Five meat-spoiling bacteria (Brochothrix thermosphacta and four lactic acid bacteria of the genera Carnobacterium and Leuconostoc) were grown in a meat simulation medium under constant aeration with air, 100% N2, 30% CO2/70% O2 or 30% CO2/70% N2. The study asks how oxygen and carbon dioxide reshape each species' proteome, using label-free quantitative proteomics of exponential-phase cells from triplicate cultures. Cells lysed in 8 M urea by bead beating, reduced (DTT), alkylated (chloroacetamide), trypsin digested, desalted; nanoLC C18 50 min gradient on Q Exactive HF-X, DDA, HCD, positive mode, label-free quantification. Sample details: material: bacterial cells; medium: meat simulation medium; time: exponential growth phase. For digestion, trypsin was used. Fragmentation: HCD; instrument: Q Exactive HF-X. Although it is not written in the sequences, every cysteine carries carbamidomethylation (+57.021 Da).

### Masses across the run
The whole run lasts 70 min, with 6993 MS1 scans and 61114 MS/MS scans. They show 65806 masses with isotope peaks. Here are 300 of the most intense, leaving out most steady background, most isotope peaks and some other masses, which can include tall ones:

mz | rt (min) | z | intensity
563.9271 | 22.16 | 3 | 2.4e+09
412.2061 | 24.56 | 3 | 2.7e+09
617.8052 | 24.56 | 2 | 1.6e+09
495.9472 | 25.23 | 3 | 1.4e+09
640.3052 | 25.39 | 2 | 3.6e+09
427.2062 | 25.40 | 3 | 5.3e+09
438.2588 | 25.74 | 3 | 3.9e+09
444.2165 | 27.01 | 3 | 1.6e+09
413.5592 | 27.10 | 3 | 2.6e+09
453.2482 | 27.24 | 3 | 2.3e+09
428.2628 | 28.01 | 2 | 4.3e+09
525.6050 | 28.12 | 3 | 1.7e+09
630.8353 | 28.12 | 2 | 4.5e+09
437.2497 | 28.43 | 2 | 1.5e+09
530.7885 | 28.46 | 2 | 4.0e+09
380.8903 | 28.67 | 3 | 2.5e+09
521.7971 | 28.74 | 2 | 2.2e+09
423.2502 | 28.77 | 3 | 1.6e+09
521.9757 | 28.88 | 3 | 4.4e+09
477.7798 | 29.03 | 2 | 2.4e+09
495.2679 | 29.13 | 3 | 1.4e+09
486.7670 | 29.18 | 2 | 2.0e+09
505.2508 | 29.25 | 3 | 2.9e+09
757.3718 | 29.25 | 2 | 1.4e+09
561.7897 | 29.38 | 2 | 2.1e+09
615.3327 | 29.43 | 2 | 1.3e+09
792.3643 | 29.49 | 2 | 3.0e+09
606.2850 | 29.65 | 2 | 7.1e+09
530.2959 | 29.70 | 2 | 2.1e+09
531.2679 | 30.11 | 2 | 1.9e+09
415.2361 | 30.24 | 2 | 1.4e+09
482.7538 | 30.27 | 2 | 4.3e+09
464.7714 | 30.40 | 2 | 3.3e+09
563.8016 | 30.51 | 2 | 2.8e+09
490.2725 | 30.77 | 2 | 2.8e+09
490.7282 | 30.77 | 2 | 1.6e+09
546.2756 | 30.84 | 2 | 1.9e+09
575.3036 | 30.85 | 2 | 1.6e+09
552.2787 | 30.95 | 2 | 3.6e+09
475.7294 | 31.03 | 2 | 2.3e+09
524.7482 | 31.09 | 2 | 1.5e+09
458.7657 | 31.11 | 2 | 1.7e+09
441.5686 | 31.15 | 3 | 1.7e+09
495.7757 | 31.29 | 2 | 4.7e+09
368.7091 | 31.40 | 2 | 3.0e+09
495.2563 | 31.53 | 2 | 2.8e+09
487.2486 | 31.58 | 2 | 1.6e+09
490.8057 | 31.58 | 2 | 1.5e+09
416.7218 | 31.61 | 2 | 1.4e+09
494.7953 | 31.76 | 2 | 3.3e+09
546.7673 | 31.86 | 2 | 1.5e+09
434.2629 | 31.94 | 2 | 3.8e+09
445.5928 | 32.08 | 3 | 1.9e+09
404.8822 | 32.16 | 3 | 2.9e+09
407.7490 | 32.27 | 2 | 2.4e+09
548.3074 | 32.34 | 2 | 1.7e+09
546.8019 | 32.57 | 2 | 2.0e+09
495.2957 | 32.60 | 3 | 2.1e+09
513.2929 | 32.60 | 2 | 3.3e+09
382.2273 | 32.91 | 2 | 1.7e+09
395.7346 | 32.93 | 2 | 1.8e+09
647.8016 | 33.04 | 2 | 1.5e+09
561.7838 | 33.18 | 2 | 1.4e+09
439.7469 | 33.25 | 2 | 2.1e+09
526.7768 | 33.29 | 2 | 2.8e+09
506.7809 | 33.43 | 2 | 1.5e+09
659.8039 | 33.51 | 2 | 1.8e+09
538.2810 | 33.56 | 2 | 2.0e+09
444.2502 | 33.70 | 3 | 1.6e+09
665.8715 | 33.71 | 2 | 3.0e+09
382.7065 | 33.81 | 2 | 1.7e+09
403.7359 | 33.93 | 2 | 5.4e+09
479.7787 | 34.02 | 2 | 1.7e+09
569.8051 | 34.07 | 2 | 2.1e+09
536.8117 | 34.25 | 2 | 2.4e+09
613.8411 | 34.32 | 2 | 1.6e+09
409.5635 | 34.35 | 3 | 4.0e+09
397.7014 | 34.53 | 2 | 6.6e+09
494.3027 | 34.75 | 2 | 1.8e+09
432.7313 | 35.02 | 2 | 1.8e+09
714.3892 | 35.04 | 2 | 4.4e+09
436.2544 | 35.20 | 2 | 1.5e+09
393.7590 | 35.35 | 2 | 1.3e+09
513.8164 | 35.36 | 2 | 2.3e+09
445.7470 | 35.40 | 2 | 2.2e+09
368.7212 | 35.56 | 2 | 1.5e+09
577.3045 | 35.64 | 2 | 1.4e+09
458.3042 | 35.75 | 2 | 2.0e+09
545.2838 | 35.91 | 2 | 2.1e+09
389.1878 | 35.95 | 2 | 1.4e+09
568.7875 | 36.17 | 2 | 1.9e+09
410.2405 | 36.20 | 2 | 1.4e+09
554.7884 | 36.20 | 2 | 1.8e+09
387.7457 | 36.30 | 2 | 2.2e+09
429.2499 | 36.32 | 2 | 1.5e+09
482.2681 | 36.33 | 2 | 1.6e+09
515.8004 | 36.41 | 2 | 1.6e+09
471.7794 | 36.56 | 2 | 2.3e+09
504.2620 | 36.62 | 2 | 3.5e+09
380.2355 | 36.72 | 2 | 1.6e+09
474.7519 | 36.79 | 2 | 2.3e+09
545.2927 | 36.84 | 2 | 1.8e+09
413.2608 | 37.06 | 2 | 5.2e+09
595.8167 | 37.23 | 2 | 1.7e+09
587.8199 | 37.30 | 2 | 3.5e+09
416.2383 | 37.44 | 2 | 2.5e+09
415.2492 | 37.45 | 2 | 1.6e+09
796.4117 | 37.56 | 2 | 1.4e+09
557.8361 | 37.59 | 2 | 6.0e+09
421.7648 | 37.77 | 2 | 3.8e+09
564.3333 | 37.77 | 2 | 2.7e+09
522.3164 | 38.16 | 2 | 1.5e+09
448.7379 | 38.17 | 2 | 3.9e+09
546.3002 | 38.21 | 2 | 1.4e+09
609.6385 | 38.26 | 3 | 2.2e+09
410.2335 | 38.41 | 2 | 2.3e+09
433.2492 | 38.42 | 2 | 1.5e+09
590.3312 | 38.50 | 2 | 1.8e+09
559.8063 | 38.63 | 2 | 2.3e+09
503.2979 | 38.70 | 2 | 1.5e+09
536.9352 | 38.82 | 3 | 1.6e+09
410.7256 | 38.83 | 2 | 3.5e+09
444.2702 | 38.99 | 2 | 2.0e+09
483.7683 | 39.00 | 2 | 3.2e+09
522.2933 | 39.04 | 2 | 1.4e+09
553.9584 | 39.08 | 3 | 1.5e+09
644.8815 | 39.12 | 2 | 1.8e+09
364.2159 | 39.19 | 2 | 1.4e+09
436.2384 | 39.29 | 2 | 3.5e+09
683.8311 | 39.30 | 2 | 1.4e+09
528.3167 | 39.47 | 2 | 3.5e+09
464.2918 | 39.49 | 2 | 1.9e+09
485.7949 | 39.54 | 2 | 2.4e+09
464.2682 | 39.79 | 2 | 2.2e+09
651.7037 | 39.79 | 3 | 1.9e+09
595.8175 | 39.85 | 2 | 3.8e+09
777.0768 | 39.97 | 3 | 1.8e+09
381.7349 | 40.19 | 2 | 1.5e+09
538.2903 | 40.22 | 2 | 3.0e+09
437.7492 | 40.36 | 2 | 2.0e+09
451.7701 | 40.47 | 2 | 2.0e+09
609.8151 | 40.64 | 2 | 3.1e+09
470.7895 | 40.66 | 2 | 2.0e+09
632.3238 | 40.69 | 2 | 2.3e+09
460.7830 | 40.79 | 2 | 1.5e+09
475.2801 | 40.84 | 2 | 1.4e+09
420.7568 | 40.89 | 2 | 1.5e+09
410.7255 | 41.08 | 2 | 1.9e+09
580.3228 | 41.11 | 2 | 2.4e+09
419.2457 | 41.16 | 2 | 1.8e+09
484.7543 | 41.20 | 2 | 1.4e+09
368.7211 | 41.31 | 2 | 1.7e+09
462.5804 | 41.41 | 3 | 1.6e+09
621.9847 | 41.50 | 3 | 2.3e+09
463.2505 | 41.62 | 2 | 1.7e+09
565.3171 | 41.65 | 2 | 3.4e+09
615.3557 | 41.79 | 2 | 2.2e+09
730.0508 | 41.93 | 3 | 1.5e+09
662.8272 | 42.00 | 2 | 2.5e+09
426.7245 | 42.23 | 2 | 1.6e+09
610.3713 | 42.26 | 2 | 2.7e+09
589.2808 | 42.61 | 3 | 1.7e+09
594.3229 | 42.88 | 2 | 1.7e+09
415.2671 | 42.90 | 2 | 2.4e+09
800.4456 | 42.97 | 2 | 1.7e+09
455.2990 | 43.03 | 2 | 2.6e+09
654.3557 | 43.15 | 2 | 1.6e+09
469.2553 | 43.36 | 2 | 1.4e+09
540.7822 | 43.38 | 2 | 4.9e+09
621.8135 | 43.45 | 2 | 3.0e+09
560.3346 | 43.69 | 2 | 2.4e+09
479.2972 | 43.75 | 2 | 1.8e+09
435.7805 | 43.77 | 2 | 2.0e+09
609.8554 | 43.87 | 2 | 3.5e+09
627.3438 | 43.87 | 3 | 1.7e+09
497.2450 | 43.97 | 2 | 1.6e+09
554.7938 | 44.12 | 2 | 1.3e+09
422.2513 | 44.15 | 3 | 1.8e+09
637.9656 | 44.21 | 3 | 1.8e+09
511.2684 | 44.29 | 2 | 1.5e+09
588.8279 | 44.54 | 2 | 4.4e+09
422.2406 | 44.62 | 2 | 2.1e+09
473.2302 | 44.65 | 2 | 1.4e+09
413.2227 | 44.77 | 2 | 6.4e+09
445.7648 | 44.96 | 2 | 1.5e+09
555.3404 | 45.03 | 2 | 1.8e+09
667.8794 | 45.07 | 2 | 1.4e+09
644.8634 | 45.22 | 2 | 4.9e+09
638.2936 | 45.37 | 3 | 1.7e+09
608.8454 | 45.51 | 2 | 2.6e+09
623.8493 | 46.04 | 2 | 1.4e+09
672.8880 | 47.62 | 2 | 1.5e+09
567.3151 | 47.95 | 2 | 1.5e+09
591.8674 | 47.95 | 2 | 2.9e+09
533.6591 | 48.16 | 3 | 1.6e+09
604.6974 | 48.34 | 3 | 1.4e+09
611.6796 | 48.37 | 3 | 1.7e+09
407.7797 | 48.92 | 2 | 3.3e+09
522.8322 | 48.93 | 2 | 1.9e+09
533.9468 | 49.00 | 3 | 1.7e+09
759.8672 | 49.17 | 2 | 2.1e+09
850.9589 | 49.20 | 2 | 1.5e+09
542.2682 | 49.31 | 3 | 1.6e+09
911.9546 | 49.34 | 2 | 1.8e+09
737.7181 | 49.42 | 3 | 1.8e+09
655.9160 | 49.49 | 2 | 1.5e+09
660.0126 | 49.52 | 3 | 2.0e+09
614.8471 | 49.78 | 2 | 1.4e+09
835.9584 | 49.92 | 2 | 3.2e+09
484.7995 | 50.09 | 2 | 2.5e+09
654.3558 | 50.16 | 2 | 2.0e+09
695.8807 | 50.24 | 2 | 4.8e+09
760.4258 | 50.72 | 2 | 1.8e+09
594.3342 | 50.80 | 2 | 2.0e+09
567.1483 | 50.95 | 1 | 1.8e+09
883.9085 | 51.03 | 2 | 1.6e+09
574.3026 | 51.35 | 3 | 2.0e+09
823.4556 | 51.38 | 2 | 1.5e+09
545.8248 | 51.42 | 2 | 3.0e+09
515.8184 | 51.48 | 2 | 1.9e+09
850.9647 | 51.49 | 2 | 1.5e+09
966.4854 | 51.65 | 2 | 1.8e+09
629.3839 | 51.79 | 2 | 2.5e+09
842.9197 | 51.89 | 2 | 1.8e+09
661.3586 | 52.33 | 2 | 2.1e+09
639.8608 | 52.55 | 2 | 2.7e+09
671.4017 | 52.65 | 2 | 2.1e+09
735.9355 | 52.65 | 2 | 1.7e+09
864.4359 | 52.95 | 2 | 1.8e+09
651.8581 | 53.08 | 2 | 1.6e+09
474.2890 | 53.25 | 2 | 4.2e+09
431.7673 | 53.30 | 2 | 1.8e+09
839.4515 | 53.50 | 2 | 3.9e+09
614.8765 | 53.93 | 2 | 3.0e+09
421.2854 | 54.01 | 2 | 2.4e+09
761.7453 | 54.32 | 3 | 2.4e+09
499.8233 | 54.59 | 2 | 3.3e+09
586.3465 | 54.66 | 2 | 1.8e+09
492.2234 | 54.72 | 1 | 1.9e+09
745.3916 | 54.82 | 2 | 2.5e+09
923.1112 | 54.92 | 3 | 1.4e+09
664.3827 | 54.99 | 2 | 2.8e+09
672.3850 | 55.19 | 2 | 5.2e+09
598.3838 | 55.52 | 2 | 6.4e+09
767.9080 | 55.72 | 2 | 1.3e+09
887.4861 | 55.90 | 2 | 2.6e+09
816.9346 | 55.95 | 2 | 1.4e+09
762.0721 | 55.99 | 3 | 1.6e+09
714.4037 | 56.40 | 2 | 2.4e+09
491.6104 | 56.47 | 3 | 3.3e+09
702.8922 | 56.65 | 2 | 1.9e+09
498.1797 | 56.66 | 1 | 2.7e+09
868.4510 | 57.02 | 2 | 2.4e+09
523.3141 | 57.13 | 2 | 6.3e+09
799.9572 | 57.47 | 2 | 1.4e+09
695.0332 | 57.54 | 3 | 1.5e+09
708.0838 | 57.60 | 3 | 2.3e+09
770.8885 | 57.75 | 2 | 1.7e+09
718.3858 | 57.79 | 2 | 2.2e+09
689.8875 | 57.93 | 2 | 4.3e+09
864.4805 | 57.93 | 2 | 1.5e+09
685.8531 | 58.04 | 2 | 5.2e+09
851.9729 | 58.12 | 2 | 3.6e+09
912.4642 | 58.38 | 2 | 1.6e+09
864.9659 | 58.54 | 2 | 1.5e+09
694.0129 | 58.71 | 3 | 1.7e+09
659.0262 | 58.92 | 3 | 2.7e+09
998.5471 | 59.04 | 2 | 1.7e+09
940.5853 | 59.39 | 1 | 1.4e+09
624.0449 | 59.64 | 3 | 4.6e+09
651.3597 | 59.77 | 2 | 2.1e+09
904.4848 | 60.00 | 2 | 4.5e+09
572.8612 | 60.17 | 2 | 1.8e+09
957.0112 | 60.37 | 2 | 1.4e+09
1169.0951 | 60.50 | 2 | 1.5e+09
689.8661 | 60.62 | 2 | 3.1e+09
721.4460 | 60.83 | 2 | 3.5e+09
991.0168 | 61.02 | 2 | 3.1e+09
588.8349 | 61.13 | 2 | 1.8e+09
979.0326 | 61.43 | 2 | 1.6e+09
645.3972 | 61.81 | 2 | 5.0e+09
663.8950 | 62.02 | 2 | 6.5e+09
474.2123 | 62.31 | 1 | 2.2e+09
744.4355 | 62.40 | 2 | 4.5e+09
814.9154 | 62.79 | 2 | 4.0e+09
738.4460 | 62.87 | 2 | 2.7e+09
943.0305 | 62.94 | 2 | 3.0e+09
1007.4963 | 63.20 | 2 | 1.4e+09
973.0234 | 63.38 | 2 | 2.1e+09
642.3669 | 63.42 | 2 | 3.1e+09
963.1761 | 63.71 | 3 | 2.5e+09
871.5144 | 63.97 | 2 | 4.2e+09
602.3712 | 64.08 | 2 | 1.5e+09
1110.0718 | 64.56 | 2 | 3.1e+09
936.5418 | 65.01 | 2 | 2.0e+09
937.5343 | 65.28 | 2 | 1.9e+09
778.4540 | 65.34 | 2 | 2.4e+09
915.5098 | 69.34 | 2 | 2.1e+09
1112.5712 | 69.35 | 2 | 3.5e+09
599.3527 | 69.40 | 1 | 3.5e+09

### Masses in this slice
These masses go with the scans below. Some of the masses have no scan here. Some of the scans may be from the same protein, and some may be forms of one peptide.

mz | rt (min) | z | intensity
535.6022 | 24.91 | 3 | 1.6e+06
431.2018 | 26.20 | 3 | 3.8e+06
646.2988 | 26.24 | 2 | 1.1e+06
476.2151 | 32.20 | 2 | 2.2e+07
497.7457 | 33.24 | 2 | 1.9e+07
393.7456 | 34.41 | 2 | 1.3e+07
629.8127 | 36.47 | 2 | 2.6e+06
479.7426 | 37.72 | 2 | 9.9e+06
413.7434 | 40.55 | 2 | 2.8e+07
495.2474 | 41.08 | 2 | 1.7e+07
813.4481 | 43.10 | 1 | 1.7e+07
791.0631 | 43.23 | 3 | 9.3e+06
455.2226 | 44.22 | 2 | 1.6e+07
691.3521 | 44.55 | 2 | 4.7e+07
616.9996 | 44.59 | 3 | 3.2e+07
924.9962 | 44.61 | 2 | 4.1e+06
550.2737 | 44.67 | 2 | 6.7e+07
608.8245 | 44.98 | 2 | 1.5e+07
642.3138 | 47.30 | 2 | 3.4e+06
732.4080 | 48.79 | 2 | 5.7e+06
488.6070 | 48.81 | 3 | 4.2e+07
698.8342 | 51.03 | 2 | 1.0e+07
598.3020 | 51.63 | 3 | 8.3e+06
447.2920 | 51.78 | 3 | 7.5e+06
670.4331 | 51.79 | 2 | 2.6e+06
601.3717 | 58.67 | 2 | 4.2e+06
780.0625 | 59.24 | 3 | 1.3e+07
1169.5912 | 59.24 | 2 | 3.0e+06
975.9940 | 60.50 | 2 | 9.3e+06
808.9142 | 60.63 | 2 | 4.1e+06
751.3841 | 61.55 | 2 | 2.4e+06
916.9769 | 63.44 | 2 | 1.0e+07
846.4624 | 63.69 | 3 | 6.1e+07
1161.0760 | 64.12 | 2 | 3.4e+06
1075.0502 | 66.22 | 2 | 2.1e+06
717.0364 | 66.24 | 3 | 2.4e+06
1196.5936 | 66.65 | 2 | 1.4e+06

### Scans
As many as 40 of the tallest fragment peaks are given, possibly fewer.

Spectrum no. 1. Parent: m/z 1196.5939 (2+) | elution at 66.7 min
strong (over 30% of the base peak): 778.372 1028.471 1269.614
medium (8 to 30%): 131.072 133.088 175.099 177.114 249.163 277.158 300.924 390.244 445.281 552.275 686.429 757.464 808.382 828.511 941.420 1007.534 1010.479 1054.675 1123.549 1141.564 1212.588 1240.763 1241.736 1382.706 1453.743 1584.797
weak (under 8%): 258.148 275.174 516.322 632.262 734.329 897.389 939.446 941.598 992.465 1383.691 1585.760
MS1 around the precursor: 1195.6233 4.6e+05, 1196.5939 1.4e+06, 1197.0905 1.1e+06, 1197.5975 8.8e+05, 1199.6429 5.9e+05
Best candidate: IYLASMEMALGAISYPEFEEK (near certain, 99%)
Protein: Acetylxylan esterase (CKN69_11020, A0A7Z8CXT3)
Assigned peaks: 778.372: y6; 1269.614: y11; 1028.471: y8; 277.158: b2; 1382.706: y12; 1141.564: y9; 1010.479: b9; 1453.743: y13; 552.275: y4; 1212.588: y10; 390.244: b3; 1584.797: y14; 249.163: a2; 1123.549: b10; 632.262: int PEFEE; 992.465: b9-18; 258.148: y2-18; 939.446: b8

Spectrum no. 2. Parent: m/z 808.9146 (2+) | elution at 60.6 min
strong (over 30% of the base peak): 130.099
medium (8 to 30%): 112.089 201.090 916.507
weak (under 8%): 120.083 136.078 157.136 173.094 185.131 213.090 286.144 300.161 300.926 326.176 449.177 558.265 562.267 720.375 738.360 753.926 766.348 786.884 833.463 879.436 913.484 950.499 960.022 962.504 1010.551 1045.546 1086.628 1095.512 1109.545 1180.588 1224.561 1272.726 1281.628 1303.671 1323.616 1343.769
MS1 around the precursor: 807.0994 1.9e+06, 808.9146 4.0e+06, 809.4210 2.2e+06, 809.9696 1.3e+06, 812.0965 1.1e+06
Best candidate: no peptide assigned

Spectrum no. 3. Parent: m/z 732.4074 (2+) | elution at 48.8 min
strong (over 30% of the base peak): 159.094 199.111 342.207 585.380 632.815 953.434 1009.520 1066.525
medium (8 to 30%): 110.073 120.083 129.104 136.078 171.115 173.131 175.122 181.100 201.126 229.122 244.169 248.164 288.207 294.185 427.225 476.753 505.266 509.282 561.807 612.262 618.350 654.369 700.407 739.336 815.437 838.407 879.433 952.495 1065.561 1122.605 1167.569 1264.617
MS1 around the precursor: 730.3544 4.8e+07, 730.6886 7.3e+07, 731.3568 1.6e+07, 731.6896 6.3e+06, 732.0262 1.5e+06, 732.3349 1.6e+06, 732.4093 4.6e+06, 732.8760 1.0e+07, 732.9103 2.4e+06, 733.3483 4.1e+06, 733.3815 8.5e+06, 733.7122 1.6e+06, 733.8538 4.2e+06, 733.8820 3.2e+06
Best candidate: LDILGHDDPTVIR (near certain, 99%)
Protein: DNA polymerase III PolC-type (polC, A0A7Z8G3P4)
Assigned peaks: 585.380: y5; 1009.520: y9; 342.207: b3; 199.111: int PT; 505.266: y9^2; 561.807: y10^2; 175.122: y1; 815.437: y7; 618.350: y11^2; 879.433: b8; 171.115: int LG; 952.495: y8; 476.753: y8^2; 288.207: y2; 201.126: a2; 229.122: b2; 181.100: int PT-18; 110.073: immonium H; 700.407: y6; 1122.605: y10

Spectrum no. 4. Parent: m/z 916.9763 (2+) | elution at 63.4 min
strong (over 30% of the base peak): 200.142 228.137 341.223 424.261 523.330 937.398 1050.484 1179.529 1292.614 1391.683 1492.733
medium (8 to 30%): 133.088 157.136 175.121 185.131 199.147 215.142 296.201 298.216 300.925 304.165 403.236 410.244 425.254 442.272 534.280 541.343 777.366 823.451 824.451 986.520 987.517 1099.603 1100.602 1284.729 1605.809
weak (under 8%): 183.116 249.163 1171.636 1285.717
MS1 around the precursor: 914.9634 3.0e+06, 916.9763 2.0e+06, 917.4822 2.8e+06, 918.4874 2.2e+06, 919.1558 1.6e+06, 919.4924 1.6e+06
Best candidate: NLLTVLELCNEMVER (near certain, 99%)
Protein: DNA polymerase III PolC-type (polC, A0A7Z8G3P4)
Assigned peaks: 1292.614: y10; 228.137: b2; 1179.529: y9; 200.142: a2; 1492.733: y12; 1050.484: y8; 341.223: b3; 424.261: b4-18; 937.398: y7; 523.330: b5-18; 1391.683: y11; 442.272: b4; 175.121: y1; 777.366: y6; 304.165: y2; 534.280: y4; 215.142: int LT; 1605.809: y13; 403.236: y3; 541.343: b5

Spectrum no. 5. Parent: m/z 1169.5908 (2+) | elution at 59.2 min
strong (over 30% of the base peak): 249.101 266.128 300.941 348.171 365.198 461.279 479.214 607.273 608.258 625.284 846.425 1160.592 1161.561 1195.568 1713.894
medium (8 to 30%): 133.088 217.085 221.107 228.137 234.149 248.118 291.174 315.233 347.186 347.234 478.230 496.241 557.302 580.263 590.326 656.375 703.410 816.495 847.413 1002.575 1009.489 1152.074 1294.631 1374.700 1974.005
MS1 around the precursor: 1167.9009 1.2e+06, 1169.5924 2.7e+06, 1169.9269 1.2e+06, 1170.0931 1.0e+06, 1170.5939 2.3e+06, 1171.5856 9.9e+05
Best candidate: QHVMEPLENEEWLLENLSK (near certain, 99%)
Protein: Acetylxylan esterase (CKN69_11020, A0A7Z8CXT3)
Assigned peaks: 1160.592: prec-18^2; 249.101: b2-17; 608.258: b5-17; 348.171: b3-17; 1713.894: y14; 365.198: b3; 266.128: b2; 625.284: b5; 479.214: b4-17; 607.273: b5-18; 461.279: y4; 248.118: b2-18; 703.410: y6; 590.326: y5; 234.149: y2; 1374.700: y11; 816.495: y7; 1002.575: y8; 347.186: b3-18; 228.137: int NL; 478.230: b4-18; 496.241: b4; 347.234: y3

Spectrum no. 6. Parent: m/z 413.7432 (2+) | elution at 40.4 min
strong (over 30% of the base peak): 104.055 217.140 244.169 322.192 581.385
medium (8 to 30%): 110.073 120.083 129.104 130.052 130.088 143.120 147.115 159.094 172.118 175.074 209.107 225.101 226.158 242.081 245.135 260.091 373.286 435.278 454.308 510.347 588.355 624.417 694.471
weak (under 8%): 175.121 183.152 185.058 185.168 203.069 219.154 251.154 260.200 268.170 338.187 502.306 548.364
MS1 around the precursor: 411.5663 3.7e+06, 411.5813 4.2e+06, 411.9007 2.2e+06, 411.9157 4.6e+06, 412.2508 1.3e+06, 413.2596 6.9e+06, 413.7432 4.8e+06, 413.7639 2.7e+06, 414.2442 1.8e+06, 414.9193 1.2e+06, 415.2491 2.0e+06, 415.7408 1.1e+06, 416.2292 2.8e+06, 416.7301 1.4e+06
Best candidate: DSGIPIPK (near certain, 99%)
Protein: NAD(P)H-quinone oxidoreductase (MX635_01605, A0AAW8R7P2)
Assigned peaks: 244.169: y2; 454.308: y4; 175.074: a2; 242.081: b3-18; 147.115: y1; 129.104: y1-18; 130.088: y1-17; 226.158: y2-18; 624.417: y6; 260.091: b3; 203.069: b2; 185.058: b2-18; 268.170: int GIP
Probably mixed in: MLAHLLK, 2+, precursor 413.26. Ions: 245.135: b2; 260.200: y2; 373.286: y3; 510.347: y4; 581.385: y5; 694.471: y6

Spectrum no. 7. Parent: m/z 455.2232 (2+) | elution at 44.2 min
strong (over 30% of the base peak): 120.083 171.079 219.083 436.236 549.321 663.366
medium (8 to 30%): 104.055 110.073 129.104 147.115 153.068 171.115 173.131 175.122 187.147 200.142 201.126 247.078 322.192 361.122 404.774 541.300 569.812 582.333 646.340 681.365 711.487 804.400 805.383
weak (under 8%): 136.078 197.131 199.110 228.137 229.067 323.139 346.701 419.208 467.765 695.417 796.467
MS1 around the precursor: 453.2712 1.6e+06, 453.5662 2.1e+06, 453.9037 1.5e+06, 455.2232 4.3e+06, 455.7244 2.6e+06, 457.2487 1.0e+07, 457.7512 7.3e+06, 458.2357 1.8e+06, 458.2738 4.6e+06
Best candidate: DMNLNFR (near certain, 99%)
Protein: DNA polymerase III PolC-type (polC, A0A7Z8G3P4)
Assigned peaks: 663.366: y5; 219.083: a2; 120.083: immonium F; 549.321: y4; 436.236: y3; 646.340: y5-17; 175.122: y1; 200.142: int NL-28; 247.078: b2; 322.192: y2; 104.055: immonium M; 361.122: b3; 228.137: int NL; 419.208: y3-17; 229.067: b2-18

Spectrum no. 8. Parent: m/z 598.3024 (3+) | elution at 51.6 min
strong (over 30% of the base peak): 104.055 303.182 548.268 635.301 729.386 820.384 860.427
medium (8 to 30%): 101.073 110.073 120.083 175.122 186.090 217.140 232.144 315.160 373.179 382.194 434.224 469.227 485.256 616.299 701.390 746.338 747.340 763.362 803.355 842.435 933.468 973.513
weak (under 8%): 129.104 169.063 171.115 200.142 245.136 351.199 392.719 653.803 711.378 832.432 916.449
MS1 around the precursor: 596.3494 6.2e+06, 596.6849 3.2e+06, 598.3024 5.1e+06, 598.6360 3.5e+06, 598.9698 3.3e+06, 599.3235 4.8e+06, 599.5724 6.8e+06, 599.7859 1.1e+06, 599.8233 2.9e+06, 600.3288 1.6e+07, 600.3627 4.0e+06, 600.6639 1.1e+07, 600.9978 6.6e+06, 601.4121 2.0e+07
Best candidate: MIHSFLMLGQSNMAGR (near certain, 99%)
Protein: Acetylxylan esterase (CKN69_11020, A0A7Z8CXT3)
Assigned peaks: 635.301: y6; 820.384: y8; 729.386: b6; 860.427: b7; 548.268: y5; 303.182: y3; 104.055: immonium M; 803.355: y8-17; 763.362: y7; 434.224: y4; 616.299: b5; 232.144: y2; 933.468: y9; 382.194: b3; 110.073: immonium H; 217.140: a2; 186.090: int GQ; 373.179: y7-18^2; 175.122: y1; 101.073: immonium Q; 746.338: y7-17; 701.390: a6; 469.227: b4; 120.083: immonium F; 973.513: b8; 485.256: int IHSF; 711.378: b6-18; 171.115: int LG; 832.432: a7; 245.136: b2; 916.449: y9-17

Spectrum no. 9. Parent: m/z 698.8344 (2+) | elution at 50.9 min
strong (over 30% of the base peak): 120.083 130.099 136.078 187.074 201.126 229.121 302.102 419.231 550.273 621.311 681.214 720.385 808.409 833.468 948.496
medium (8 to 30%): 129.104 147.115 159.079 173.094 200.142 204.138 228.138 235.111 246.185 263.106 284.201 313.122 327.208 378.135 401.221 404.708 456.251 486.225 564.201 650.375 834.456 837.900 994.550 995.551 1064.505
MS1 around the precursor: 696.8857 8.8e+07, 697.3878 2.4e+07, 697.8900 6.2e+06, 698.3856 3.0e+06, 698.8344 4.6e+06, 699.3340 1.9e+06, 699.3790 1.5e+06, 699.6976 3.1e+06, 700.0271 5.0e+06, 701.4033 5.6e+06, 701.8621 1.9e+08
Best candidate: ADDFDLVAMSQGK (near certain, 99%)
Protein: DNA polymerase III PolC-type (polC, A0A7Z8G3P4)
Assigned peaks: 621.311: y6; 720.385: y7; 302.102: b3; 229.121: int DL; 120.083: immonium F; 419.231: y4; 201.126: int DL-28; 948.496: y9; 187.074: b2; 833.468: y8; 550.273: y5; 129.104: y1-18; 147.115: y1; 378.135: int DDF; 235.111: int DF-28; 204.138: y2; 284.201: int LVA; 159.079: a2; 401.221: y4-18; 564.201: b5; 263.106: int DF

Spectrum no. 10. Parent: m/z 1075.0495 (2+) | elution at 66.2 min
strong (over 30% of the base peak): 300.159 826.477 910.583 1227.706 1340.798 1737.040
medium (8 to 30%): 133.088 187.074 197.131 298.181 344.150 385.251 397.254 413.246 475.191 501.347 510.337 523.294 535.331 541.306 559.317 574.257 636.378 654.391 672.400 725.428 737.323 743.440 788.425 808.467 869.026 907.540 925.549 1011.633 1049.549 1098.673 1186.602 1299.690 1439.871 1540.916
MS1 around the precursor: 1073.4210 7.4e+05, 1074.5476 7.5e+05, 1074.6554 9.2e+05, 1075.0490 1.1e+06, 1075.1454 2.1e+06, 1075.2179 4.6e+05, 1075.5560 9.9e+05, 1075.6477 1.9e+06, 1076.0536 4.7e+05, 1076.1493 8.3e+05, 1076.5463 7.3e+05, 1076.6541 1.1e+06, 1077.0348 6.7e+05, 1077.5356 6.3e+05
Best candidate: DDIMVYLIHNGLDDGLAFK (very likely, 90%)
Protein: DNA polymerase III PolC-type (polC, A0A7Z8G3P4)
Assigned peaks: 344.150: b3; 1186.602: y11; 475.191: b4; 574.257: b5; 1299.690: y12; 737.323: b6; 535.331: y5; 788.425: y14^2; 1049.549: y10

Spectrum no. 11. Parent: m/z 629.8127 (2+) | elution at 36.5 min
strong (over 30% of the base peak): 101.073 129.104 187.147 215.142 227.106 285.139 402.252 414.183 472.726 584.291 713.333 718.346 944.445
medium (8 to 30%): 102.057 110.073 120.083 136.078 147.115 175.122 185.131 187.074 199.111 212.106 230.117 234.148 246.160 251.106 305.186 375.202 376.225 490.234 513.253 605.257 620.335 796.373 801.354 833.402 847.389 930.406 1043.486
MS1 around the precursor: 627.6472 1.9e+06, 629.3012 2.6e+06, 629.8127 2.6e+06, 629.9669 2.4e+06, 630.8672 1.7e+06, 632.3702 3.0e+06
Best candidate: TLIEYM[+15.9949]TENK selected as M+1 (likely, 65%)
Protein: DNA polymerase III PolC-type (polC, A0A7Z8G3P4), if the peptide is right
Assigned peaks: 187.147: a2; 215.142: b2; 129.104: y1-18; 147.115: y1; 102.057: immonium E; 620.335: b5; 930.406: y7; 1043.486: y8; 136.078: immonium Y; 801.354: y6

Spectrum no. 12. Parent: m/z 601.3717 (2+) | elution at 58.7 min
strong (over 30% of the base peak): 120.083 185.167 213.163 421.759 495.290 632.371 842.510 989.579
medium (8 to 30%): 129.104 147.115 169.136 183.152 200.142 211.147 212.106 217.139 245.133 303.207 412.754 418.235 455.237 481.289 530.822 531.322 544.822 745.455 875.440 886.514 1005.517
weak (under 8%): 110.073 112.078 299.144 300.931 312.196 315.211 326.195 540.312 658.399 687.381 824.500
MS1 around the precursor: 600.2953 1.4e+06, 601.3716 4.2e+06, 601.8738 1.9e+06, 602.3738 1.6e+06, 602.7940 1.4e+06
Best candidate: VIFPLTLN[+0.9840]GVK (near certain, 99%)
Protein: ABC transporter permease (MX635_01095, A0AAW8R6E2)
Assigned peaks: 185.167: a2; 213.163: b2; 842.510: y8; 421.759: y8^2; 495.290: y9^2; 120.083: immonium F; 989.579: y9; 632.371: y6; 418.235: y4; 745.455: y7; 183.152: int PL-28; 531.322: y5; 245.133: int FP; 303.207: y3; 211.147: int PL; 412.754: y8-18^2; 147.115: y1; 129.104: y1-18; 824.500: y8-18; 540.312: int PLTLN[+0.9840]; 312.196: int PLT

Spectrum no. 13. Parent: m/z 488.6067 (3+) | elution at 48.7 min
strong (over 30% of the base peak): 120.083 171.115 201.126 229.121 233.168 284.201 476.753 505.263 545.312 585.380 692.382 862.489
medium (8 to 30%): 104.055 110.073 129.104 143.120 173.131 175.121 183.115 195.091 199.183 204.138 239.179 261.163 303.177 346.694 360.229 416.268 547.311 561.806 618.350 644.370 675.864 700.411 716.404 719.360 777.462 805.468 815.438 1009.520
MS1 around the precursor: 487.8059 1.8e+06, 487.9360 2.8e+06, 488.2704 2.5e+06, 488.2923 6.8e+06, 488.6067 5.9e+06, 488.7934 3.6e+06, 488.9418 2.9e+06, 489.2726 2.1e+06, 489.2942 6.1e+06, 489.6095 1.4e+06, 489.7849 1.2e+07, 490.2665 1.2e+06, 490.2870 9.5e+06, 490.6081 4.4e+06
Same neutral mass as scan 3, in a different charge state and at about the same time. Shared peaks include that scan's y5, y6, y7, y8^2, y9, y9^2, y10^2 and y11^2.
Best candidate: LDILGHDDPTVIR (near certain, 99%)
Protein: DNA polymerase III PolC-type (polC, A0A7Z8G3P4)
Assigned peaks: 585.380: y5; 201.126: a2; 284.201: int ILG; 505.263: y9^2; 229.121: b2; 476.753: y8^2; 561.806: y10^2; 675.864: y12^2; 815.438: y7; 175.121: y1; 618.350: y11^2; 1009.520: y9; 110.073: immonium H; 700.411: y6
Probably mixed in: KLSISDVGDMIQR, 3+, precursor 487.94. Ions: 416.268: y3; 547.311: y4; 644.370: b6; 719.360: y6

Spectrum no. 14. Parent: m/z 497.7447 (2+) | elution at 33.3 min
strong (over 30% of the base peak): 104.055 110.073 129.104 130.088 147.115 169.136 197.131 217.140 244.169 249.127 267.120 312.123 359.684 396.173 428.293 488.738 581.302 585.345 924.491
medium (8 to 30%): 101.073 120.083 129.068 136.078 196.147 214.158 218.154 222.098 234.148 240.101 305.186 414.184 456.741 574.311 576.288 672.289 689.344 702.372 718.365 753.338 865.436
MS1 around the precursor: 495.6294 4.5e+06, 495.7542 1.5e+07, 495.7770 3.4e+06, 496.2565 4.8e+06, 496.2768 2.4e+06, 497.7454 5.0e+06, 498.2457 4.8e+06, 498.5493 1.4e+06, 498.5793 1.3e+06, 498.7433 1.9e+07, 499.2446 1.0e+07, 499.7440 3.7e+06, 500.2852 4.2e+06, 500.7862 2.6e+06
Best candidate: EFHFEASK (near certain, 99%)
Protein: HAD family hydrolase (CKN69_09405, A0A7Z8CX83)
Assigned peaks: 129.104: y1-18; 147.115: y1; 110.073: immonium H; 488.738: prec-18^2; 359.684: y6^2; 130.088: y1-17; 581.302: y5; 396.173: b3-18; 249.127: a2; 865.436: y7; 414.184: b3; 234.148: y2; 718.365: y6; 120.083: immonium F; 672.289: b5-18; 305.186: y3

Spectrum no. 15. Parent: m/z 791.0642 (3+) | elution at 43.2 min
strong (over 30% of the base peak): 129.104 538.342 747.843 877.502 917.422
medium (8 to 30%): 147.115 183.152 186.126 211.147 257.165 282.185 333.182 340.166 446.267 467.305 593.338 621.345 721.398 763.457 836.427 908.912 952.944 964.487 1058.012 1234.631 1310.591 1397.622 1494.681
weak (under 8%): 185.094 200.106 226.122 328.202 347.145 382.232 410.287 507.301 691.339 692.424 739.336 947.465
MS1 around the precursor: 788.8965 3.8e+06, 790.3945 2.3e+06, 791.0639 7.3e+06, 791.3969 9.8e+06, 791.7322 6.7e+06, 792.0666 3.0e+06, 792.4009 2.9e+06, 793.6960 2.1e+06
Best candidate: unknown

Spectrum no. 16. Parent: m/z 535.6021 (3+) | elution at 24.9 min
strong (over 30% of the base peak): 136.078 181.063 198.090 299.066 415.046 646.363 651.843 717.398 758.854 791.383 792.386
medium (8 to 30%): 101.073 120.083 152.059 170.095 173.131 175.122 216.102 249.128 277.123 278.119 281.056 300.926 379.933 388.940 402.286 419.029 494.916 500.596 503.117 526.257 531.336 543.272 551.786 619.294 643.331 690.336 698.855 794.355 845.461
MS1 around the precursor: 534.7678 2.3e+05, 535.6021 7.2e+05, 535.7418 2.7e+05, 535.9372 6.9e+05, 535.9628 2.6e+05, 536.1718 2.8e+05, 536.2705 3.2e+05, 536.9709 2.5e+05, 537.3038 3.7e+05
Best candidate: no confident match

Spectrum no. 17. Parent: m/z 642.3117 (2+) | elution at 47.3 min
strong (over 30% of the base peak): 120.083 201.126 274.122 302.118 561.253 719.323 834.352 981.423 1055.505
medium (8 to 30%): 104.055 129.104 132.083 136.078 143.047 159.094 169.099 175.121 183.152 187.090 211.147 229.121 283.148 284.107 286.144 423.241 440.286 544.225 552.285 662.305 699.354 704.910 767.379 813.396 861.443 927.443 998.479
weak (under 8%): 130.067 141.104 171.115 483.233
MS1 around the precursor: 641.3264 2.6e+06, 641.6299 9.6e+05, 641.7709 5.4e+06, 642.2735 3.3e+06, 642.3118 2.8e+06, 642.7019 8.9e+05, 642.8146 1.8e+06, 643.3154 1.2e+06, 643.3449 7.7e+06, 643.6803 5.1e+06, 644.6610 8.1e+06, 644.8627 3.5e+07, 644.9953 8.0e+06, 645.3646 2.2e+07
Best candidate: DLGANNFETFR (near certain, 99%)
Protein: ABC transporter permease (MX635_01095, A0AAW8R6E2)
Assigned peaks: 201.126: a2; 1055.505: y9; 120.083: immonium F; 927.443: y7; 286.144: b3; 229.121: b2; 175.121: y1; 552.285: y4; 699.354: y5; 423.241: y3; 813.396: y6; 998.479: y8
Probably mixed in: DWFDGTPCER, 2+, precursor 641.77. Ions: 302.118: b2; 561.253: y4; 662.305: y5; 719.323: y6; 834.352: y7; 981.423: y8

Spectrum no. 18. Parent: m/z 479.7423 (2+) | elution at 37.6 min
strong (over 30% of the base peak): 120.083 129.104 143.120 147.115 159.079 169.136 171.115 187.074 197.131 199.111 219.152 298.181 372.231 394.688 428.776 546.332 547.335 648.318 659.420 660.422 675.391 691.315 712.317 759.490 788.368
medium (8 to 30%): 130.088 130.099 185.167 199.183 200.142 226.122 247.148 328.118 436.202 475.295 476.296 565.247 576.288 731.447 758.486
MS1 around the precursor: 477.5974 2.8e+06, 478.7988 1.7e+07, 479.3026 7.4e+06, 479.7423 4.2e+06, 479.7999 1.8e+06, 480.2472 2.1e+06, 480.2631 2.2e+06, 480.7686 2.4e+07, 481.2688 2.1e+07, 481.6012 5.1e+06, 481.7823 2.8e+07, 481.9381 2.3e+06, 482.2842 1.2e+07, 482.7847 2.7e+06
Best candidate: GIPDDWQK (near certain, 99%)
Protein: DNA polymerase III PolC-type (polC, A0A7Z8G3P4)
Assigned peaks: 143.120: a2; 394.688: y6^2; 171.115: b2; 129.104: y1-18; 147.115: y1; 788.368: y6; 691.315: y5; 130.088: y1-17; 328.118: int PDD; 576.288: y4

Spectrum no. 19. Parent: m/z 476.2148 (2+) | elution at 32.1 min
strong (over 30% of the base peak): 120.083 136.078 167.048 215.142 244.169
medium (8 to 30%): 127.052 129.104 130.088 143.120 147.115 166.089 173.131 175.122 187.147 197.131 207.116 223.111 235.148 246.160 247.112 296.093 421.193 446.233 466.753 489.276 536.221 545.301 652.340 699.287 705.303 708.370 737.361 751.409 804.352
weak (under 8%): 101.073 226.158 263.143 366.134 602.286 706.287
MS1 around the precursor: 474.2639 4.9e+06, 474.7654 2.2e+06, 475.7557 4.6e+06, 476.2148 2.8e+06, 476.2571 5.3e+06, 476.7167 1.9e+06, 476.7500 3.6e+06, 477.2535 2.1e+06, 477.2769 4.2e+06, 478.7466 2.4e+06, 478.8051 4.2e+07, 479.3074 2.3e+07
Best candidate: FSDYYEK (very likely, 95%)
Protein: Acetylxylan esterase (CKN69_11020, A0A7Z8CXT3)
Assigned peaks: 136.078: immonium Y; 120.083: immonium F; 699.287: y5-18; 147.115: y1; 804.352: y6; 207.116: a2; 130.088: y1-17; 602.286: y4

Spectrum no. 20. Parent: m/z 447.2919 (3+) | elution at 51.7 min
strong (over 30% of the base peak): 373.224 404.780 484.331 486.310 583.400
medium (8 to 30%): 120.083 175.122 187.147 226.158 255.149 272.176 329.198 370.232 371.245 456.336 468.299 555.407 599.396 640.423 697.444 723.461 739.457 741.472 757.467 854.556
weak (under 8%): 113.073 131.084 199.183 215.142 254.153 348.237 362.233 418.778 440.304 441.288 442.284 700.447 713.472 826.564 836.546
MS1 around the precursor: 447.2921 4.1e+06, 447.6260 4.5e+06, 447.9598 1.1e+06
Best candidate: RITLVGTLLTPR (near certain, 99%)
Protein: NAD(P)H-quinone oxidoreductase (MX635_01605, A0AAW8R7P2)
Assigned peaks: 486.310: y4; 484.331: b4; 373.224: y3; 583.400: b5; 741.472: b7; 640.423: b6; 723.461: b7-18; 272.176: y2; 599.396: y5; 757.467: y7; 739.457: y7-18; 468.299: y4-18; 371.245: b3; 255.149: y2-17; 175.122: y1; 555.407: a5; 456.336: a4; 187.147: int IT-28; 854.556: b8; 370.232: y7-18^2; 215.142: int IT; 713.472: a7; 441.288: prec-18^3; 362.233: b7-18^2; 826.564: a8; 700.447: y6; 418.778: b8-18^2; 836.546: b8-18

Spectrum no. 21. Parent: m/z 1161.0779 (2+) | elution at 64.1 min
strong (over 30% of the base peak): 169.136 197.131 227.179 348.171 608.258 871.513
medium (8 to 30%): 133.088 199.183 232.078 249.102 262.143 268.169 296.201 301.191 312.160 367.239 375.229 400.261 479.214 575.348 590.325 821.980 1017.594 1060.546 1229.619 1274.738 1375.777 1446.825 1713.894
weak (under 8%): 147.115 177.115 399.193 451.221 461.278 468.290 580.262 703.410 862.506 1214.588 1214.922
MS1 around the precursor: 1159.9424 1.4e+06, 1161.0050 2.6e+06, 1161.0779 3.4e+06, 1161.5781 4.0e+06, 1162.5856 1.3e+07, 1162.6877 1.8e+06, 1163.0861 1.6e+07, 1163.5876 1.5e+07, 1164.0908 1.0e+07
Compared with scan 5, the neutral mass is about 17.03 Da lighter. Shared peaks include scan 5's y4, y5, y6 and y14. Moved by the same mass: that scan's b2 to 249.102, b3 to 348.171, b4 to 479.214, b5 to 608.258.
Best candidate: [-17.0265]-QHVMEPLENEEWLLENLSK (very likely, 90%)
Protein: Acetylxylan esterase (CKN69_11020, A0A7Z8CXT3)
Assigned peaks: 348.171: b3; 608.258: b5; 249.102: b2; 479.214: b4; 1713.894: y14; 590.325: y5; 580.262: a5; 147.115: y1; 703.410: y6; 451.221: a4; 461.278: y4

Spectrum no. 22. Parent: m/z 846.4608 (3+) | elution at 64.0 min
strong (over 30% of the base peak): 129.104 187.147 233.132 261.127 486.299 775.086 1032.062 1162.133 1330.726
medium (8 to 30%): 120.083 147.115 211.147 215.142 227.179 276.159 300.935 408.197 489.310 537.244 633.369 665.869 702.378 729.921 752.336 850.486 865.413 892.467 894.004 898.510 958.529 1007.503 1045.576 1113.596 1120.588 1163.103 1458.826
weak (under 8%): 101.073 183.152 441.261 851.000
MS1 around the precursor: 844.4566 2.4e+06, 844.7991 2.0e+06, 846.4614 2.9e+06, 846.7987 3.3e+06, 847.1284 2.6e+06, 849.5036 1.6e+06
Best candidate: TLPYFESGAIKPIIDCVFPLEK (near certain, 99%)
Protein: NAD(P)H-quinone oxidoreductase (MX635_01605, A0AAW8R7P2)
Assigned peaks: 187.147: a2; 233.132: int PY-28; 261.127: int PY; 486.299: y4; 1032.062: y18^2; 1330.726: y11; 775.086: y20^3; 129.104: y1-18; 1162.133: y20^2; 215.142: b2; 894.004: y16^2; 958.529: y17^2; 537.244: int PYFE; 1113.596: y19^2; 408.197: int PYF; 633.369: y5; 1007.503: y8; 665.869: y11^2; 211.147: int LP; 1120.588: y9; 892.467: y7; 227.179: int II; 729.921: y12^2; 147.115: y1; 850.486: y15^2; 120.083: immonium F; 1458.826: y12; 276.159: y2; 183.152: int LP-28

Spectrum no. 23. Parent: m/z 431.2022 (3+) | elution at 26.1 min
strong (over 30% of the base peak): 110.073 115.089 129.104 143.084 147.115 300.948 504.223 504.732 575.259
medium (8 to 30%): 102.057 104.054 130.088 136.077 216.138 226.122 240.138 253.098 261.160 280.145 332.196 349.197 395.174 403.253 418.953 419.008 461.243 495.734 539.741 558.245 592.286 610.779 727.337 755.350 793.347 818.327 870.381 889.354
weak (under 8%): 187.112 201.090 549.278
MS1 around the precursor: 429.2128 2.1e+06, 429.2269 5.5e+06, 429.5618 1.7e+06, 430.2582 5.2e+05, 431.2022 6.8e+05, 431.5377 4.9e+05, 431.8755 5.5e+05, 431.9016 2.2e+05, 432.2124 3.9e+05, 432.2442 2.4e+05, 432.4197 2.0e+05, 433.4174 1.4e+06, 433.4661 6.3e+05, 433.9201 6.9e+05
Best candidate: AAAAHDYMEANK (near certain, 99%)
Protein: NAD(P)H-quinone oxidoreductase (MX635_01605, A0AAW8R7P2)
Assigned peaks: 129.104: y1-18; 115.089: a2; 143.084: b2; 504.223: y8^2; 110.073: immonium H; 575.259: y10^2; 147.115: y1; 610.779: y11^2; 870.381: y7; 130.088: y1-17; 102.057: immonium E; 332.196: y3; 539.741: y9^2; 261.160: y2; 280.145: int AAH; 136.077: immonium Y; 104.054: immonium M; 395.174: int AAHD; 592.286: y5; 461.243: y4; 755.350: y6; 253.098: int HD; 201.090: int EA

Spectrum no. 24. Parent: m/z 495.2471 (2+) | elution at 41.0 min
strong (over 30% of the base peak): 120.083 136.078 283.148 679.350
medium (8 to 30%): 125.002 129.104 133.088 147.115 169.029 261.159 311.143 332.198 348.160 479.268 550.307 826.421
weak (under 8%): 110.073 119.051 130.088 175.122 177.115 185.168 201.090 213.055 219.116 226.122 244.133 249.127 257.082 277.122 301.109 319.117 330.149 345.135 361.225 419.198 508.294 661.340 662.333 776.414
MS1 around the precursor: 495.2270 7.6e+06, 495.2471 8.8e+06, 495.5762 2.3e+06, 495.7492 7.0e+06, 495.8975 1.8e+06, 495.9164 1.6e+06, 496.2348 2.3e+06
Best candidate: YFEAFANK (near certain, 99%)
Protein: Acetylxylan esterase (CKN69_11020, A0A7Z8CXT3)
Assigned peaks: 136.078: immonium Y; 283.148: a2; 120.083: immonium F; 679.350: y6; 129.104: y1-18; 550.307: y5; 261.159: y2; 826.421: y7; 332.198: y3; 311.143: b2; 479.268: y4; 348.160: int FEA; 147.115: y1; 661.340: y6-18; 244.133: y2-17; 249.127: int FE-28; 277.122: int FE; 219.116: int AF; 330.149: int FEA-18; 130.088: y1-17; 201.090: int EA; 419.198: int EAFA

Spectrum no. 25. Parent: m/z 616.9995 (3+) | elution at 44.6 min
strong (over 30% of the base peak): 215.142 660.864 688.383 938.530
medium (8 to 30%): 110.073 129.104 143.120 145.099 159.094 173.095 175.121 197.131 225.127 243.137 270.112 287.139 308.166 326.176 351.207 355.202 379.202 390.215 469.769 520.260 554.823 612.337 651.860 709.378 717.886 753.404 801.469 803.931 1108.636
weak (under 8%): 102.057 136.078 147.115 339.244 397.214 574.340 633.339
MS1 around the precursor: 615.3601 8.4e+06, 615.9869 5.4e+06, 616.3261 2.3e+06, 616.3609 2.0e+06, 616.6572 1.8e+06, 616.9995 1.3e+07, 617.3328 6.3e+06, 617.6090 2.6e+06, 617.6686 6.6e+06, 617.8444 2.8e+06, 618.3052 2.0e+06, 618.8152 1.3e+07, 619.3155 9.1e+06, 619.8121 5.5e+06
Best candidate: ELTANPDGIHINALSQR (near certain, 99%)
Protein: Acetylxylan esterase (CKN69_11020, A0A7Z8CXT3)
Assigned peaks: 660.864: y12^2; 215.142: a2; 688.383: y6; 938.530: y8; 469.769: y8^2; 326.176: b3-18; 801.469: y7; 554.823: y10^2; 717.886: y13^2; 243.137: b2; 803.931: y15^2; 173.095: int TA; 110.073: immonium H; 753.404: y14^2; 225.127: b2-18; 612.337: y11^2; 390.215: y3; 145.099: int TA-28; 175.121: y1; 651.860: y12-18^2; 270.112: int PDG; 709.378: y13-17^2; 1108.636: y10; 287.139: int TAN; 520.260: int PDGIH; 574.340: y5; 102.057: a1; 397.214: b4-18

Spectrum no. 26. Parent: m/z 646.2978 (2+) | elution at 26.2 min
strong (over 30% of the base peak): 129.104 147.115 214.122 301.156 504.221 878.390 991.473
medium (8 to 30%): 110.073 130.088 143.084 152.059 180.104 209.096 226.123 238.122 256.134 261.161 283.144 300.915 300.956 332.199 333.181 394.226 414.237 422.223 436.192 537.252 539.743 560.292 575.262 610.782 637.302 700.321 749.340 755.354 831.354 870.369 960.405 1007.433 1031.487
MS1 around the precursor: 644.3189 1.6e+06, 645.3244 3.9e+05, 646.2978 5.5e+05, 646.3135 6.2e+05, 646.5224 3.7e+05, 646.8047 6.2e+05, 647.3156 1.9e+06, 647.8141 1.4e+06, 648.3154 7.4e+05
The same neutral mass as scan 23, in a different charge state and at about the same time. Shared peaks include that scan's y2, y3, y6, y7, y8^2, y9^2, y10^2 and y11^2.
Best candidate: AAAAHDYMEANK (near certain, 99%)
Protein: NAD(P)H-quinone oxidoreductase (MX635_01605, A0AAW8R7P2)
Assigned peaks: 129.104: y1-18; 147.115: y1; 214.122: b3; 504.221: y8^2; 960.405: b9; 870.369: y7; 130.088: y1-17; 1007.433: y8; 143.084: b2; 110.073: immonium H; 332.199: y3; 422.223: b5; 261.161: y2; 637.302: prec-18^2; 575.262: y10^2; 700.321: b7; 537.252: b6; 831.354: b8; 539.743: y9^2; 755.354: y6; 394.226: a5; 610.782: y11^2

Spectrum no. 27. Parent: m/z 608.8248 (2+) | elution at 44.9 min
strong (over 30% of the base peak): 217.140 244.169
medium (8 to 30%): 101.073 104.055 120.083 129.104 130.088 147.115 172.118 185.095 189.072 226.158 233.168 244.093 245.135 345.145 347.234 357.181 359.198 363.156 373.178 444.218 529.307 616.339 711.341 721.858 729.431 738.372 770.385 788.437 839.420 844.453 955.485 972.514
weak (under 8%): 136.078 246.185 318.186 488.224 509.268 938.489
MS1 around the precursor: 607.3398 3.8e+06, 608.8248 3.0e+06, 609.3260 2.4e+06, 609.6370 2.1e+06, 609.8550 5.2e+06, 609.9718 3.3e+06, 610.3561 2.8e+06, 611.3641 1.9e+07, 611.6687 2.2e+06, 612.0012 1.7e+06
Best candidate: MLQDLSGIDPK (near certain, 99%)
Protein: DNA polymerase III PolC-type (polC, A0A7Z8G3P4)
Assigned peaks: 244.169: y2; 217.140: a2; 844.453: y8; 616.339: y6; 147.115: y1; 104.055: immonium M; 972.514: y9; 129.104: y1-18; 245.135: b2; 101.073: immonium Q; 529.307: y5; 955.485: y9-17; 357.181: int LQD; 444.218: int QDLS; 226.158: y2-18; 359.198: y3; 373.178: int DLSG; 729.431: y7; 130.088: y1-17; 488.224: b4

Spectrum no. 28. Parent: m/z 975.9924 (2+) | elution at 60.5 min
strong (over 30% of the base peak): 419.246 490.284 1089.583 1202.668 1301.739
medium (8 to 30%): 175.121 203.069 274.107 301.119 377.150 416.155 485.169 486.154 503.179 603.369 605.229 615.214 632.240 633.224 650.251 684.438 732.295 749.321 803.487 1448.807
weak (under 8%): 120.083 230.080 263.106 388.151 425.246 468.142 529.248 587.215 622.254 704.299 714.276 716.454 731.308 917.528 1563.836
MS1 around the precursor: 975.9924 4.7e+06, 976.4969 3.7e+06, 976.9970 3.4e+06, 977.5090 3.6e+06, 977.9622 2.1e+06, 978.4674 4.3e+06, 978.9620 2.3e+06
Best candidate: SDANDFVIDGNSLIAPFR (near certain, 99%)
Protein: DNA polymerase III PolC-type (polC, A0A7Z8G3P4)
Assigned peaks: 1202.668: y11; 490.284: y4; 1089.583: y10; 419.246: y3; 1301.739: y12; 503.179: b5; 633.224: b6-17; 1448.807: y13; 603.369: y5; 486.154: b5-17; 650.251: b6; 301.119: int DAN; 749.321: b7; 203.069: b2; 485.169: b5-18; 377.150: int NDF; 175.121: y1; 803.487: y7; 732.295: b7-17; 274.107: b3; 632.240: b6-18; 388.151: b4; 1563.836: y14; 120.083: immonium F; 731.308: b7-18; 230.080: int ND; 917.528: y8; 263.106: int DF; 622.254: a6; 716.454: y6

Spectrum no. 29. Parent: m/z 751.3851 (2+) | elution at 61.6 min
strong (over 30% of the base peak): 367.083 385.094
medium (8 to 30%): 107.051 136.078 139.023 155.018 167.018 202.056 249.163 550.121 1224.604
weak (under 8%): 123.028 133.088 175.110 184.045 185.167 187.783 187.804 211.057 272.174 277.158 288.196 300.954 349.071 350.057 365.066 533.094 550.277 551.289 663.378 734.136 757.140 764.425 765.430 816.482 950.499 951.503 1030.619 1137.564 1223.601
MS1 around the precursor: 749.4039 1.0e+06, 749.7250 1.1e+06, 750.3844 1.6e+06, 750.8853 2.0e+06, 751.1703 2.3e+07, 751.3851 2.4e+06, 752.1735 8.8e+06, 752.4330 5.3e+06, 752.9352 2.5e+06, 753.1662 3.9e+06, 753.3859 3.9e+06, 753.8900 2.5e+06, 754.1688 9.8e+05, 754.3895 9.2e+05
Best candidate: YISGEWTLPFMR selected as M+2 (likely, 75%)
Protein: HAD family hydrolase (CKN69_09405, A0A7Z8CX83), if the peptide is right
Assigned peaks: 249.163: a2; 1224.604: y10 iso1; 136.078: immonium Y; 550.277: y4; 951.503: y7 iso1; 277.158: b2; 1223.601: y10; 765.430: y6 iso1; 764.425: y6; 950.499: y7; 663.378: y5

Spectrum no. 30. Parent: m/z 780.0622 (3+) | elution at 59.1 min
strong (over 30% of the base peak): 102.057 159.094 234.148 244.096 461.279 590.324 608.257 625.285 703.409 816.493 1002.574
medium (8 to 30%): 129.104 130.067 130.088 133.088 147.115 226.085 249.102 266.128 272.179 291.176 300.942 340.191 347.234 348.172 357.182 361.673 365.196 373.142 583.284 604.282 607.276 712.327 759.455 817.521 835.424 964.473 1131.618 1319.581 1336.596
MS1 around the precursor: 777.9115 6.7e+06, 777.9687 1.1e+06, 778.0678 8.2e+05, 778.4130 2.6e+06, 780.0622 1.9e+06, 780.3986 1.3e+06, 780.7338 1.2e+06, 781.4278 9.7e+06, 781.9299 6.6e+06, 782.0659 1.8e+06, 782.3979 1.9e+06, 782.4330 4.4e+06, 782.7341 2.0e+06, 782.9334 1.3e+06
Same neutral mass as scan 5, in a different charge state and at about the same time. Shared peaks include scan 5's b5, y2, y3, y4, y5, y6, y7 and y8.
Best candidate: QHVMEPLENEEWLLENLSK (near certain, 99%)
Protein: Acetylxylan esterase (CKN69_11020, A0A7Z8CXT3)
Assigned peaks: 703.409: y6; 159.094: immonium W; 816.493: y7; 1002.574: y8; 590.324: y5; 625.285: b5; 461.279: y4; 608.257: b5-17; 234.148: y2; 102.057: immonium E; 244.096: int EN; 835.424: b7; 1131.618: y9; 964.473: b8; 361.673: b6^2; 147.115: y1; 1336.596: b11; 607.276: b5-18; 373.142: int ENE; 365.196: b3; 226.085: int EN-18; 1319.581: b11-17; 340.191: int EPL; 712.327: int PLENEE; 583.284: int PLENE; 249.102: b2-17; 129.104: y1-18; 604.282: b10^2; 357.182: int LEN; 130.088: y1-17; 348.172: b3-17; 347.234: y3; 266.128: b2

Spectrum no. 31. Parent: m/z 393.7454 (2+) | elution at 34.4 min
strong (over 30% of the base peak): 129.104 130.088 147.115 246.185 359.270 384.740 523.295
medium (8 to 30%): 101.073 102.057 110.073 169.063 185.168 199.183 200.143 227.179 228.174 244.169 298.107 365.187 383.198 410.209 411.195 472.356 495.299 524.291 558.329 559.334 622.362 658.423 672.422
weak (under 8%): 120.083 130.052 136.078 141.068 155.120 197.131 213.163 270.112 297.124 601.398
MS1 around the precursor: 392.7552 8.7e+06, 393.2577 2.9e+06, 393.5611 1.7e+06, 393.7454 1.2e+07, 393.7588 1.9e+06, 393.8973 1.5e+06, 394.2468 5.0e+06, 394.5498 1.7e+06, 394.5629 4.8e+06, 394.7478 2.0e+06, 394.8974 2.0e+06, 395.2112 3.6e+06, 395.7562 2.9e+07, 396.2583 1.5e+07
Best candidate: QGELLVK (near certain, 99%)
Protein: NAD(P)H-quinone oxidoreductase (MX635_01605, A0AAW8R7P2)
Assigned peaks: 147.115: y1; 384.740: prec-18^2; 246.185: y2; 130.088: y1-17; 129.104: y1-18; 359.270: y3; 523.295: b5-18; 411.195: b4-17; 410.209: b4-18; 472.356: y4; 298.107: b3-17; 199.183: int LL-28; 169.063: b2-17; 658.423: y6; 101.073: a1; 102.057: immonium E; 227.179: int LL; 622.362: b6-18; 185.168: int LV-28; 228.174: y2-18; 601.398: y5; 297.124: b3-18; 213.163: int LV

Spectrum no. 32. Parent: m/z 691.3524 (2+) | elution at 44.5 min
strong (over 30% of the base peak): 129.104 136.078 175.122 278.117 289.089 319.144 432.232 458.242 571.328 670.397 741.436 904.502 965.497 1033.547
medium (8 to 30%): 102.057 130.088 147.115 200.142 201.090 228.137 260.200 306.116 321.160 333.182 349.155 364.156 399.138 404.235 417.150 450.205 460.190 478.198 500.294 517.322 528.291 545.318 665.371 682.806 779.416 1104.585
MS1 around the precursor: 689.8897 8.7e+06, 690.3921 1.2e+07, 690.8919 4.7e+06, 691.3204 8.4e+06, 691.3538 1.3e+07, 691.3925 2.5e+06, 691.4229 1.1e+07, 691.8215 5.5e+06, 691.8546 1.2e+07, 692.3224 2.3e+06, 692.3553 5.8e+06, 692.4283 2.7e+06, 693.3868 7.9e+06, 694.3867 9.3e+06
Best candidate: GGYAEYAVLPADR (near certain, 99%)
Protein: NAD(P)H-quinone oxidoreductase (MX635_01605, A0AAW8R7P2)
Assigned peaks: 458.242: y4; 136.078: immonium Y; 741.436: y7; 904.502: y8; 571.328: y5; 670.397: y6; 278.117: b3; 1033.547: y9; 175.122: y1; 102.057: immonium E; 349.155: b4; 1104.585: y10; 364.156: int YAE; 450.205: a5; 478.198: b5; 201.090: int AE; 460.190: b5-18; 321.160: a4

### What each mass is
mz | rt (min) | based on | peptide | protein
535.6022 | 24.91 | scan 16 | unassigned | -
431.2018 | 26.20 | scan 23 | AAAAHDYMEANK | NAD(P)H-quinone oxidoreductase (A0AAW8R7P2)
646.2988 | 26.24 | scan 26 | AAAAHDYMEANK | NAD(P)H-quinone oxidoreductase (A0AAW8R7P2)
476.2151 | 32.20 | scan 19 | FSDYYEK | Acetylxylan esterase (A0A7Z8CXT3)
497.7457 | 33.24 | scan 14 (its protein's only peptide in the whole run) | EFHFEASK | HAD family hydrolase (A0A7Z8CX83) (rests on one peptide)
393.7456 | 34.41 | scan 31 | QGELLVK | NAD(P)H-quinone oxidoreductase (A0AAW8R7P2)
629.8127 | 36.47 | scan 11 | TLIEYM[+15.9949]TENK selected as M+1 (uncertain) | polC, if the peptide is right
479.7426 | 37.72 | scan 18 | GIPDDWQK | polC
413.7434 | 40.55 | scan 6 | DSGIPIPK | NAD(P)H-quinone oxidoreductase (A0AAW8R7P2)
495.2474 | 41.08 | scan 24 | YFEAFANK | Acetylxylan esterase (A0A7Z8CXT3)
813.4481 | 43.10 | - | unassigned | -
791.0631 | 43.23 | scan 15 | unassigned | -
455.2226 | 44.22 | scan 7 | DMNLNFR | polC
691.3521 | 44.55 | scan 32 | GGYAEYAVLPADR | NAD(P)H-quinone oxidoreductase (A0AAW8R7P2)
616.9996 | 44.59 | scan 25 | ELTANPDGIHINALSQR | Acetylxylan esterase (A0A7Z8CXT3)
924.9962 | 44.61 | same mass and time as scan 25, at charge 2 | ELTANPDGIHINALSQR | Acetylxylan esterase (A0A7Z8CXT3)
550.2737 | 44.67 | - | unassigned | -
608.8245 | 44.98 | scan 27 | MLQDLSGIDPK | polC
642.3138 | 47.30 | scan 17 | DLGANNFETFR | ABC transporter permease (A0AAW8R6E2)
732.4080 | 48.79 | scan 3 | LDILGHDDPTVIR | polC
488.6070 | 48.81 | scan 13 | LDILGHDDPTVIR | polC
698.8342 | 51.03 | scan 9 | ADDFDLVAMSQGK | polC
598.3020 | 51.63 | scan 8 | MIHSFLMLGQSNMAGR | Acetylxylan esterase (A0A7Z8CXT3)
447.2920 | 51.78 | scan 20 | RITLVGTLLTPR | NAD(P)H-quinone oxidoreductase (A0AAW8R7P2)
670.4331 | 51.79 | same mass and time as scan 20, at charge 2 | RITLVGTLLTPR | NAD(P)H-quinone oxidoreductase (A0AAW8R7P2)
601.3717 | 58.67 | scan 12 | VIFPLTLN[+0.9840]GVK | ABC transporter permease (A0AAW8R6E2)
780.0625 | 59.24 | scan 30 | QHVMEPLENEEWLLENLSK | Acetylxylan esterase (A0A7Z8CXT3)
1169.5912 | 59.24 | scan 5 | QHVMEPLENEEWLLENLSK | Acetylxylan esterase (A0A7Z8CXT3)
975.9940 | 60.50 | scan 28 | SDANDFVIDGNSLIAPFR | polC
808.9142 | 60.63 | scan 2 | unassigned | -
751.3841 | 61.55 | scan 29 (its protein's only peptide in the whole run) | YISGEWTLPFMR selected as M+2 (uncertain) | HAD family hydrolase (A0A7Z8CX83), if the peptide is right (rests on one peptide)
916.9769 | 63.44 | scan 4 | NLLTVLELCNEMVER | polC
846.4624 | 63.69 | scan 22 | TLPYFESGAIKPIIDCVFPLEK | NAD(P)H-quinone oxidoreductase (A0AAW8R7P2)
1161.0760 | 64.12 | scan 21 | [-17.0265]-QHVMEPLENEEWLLENLSK | Acetylxylan esterase (A0A7Z8CXT3)
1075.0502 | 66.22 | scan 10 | DDIMVYLIHNGLDDGLAFK | polC
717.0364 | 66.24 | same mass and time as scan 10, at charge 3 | DDIMVYLIHNGLDDGLAFK | polC
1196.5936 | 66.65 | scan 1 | IYLASMEMALGAISYPEFEEK | Acetylxylan esterase (A0A7Z8CXT3)

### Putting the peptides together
- Scans 1, 5, 8, 19, 21, 24, 25 and 30: 6 peptides of Acetylxylan esterase (CKN69_11020, A0A7Z8CXT3). These scans cover residues 1-16, 128-134, 198-214, 220-246 and 255-275 of its 282 residues.
- Scans 3, 4, 7, 9, 10, 13, 18, 27 and 28: 8 peptides of DNA polymerase III PolC-type (polC, A0A7Z8G3P4). These scans cover residues 1023-1029, 1097-1120, 1214-1232, 1242-1249, 1306-1318, 1341-1355 and 1367-1384 of its 1447 residues. Scan 11 may belong here too.
- Scans 6, 20, 22, 23, 26, 31 and 32: 6 peptides of NAD(P)H-quinone oxidoreductase (MX635_01605, A0AAW8R7P2). These scans cover residues 19-33, 90-102, 256-267 and 283-316 of its 327 residues.
- Scans 12 and 17: 2 peptides of ABC transporter permease (MX635_01095, A0AAW8R6E2). These scans cover residues 175-185 and 187-197 of its 271 residues.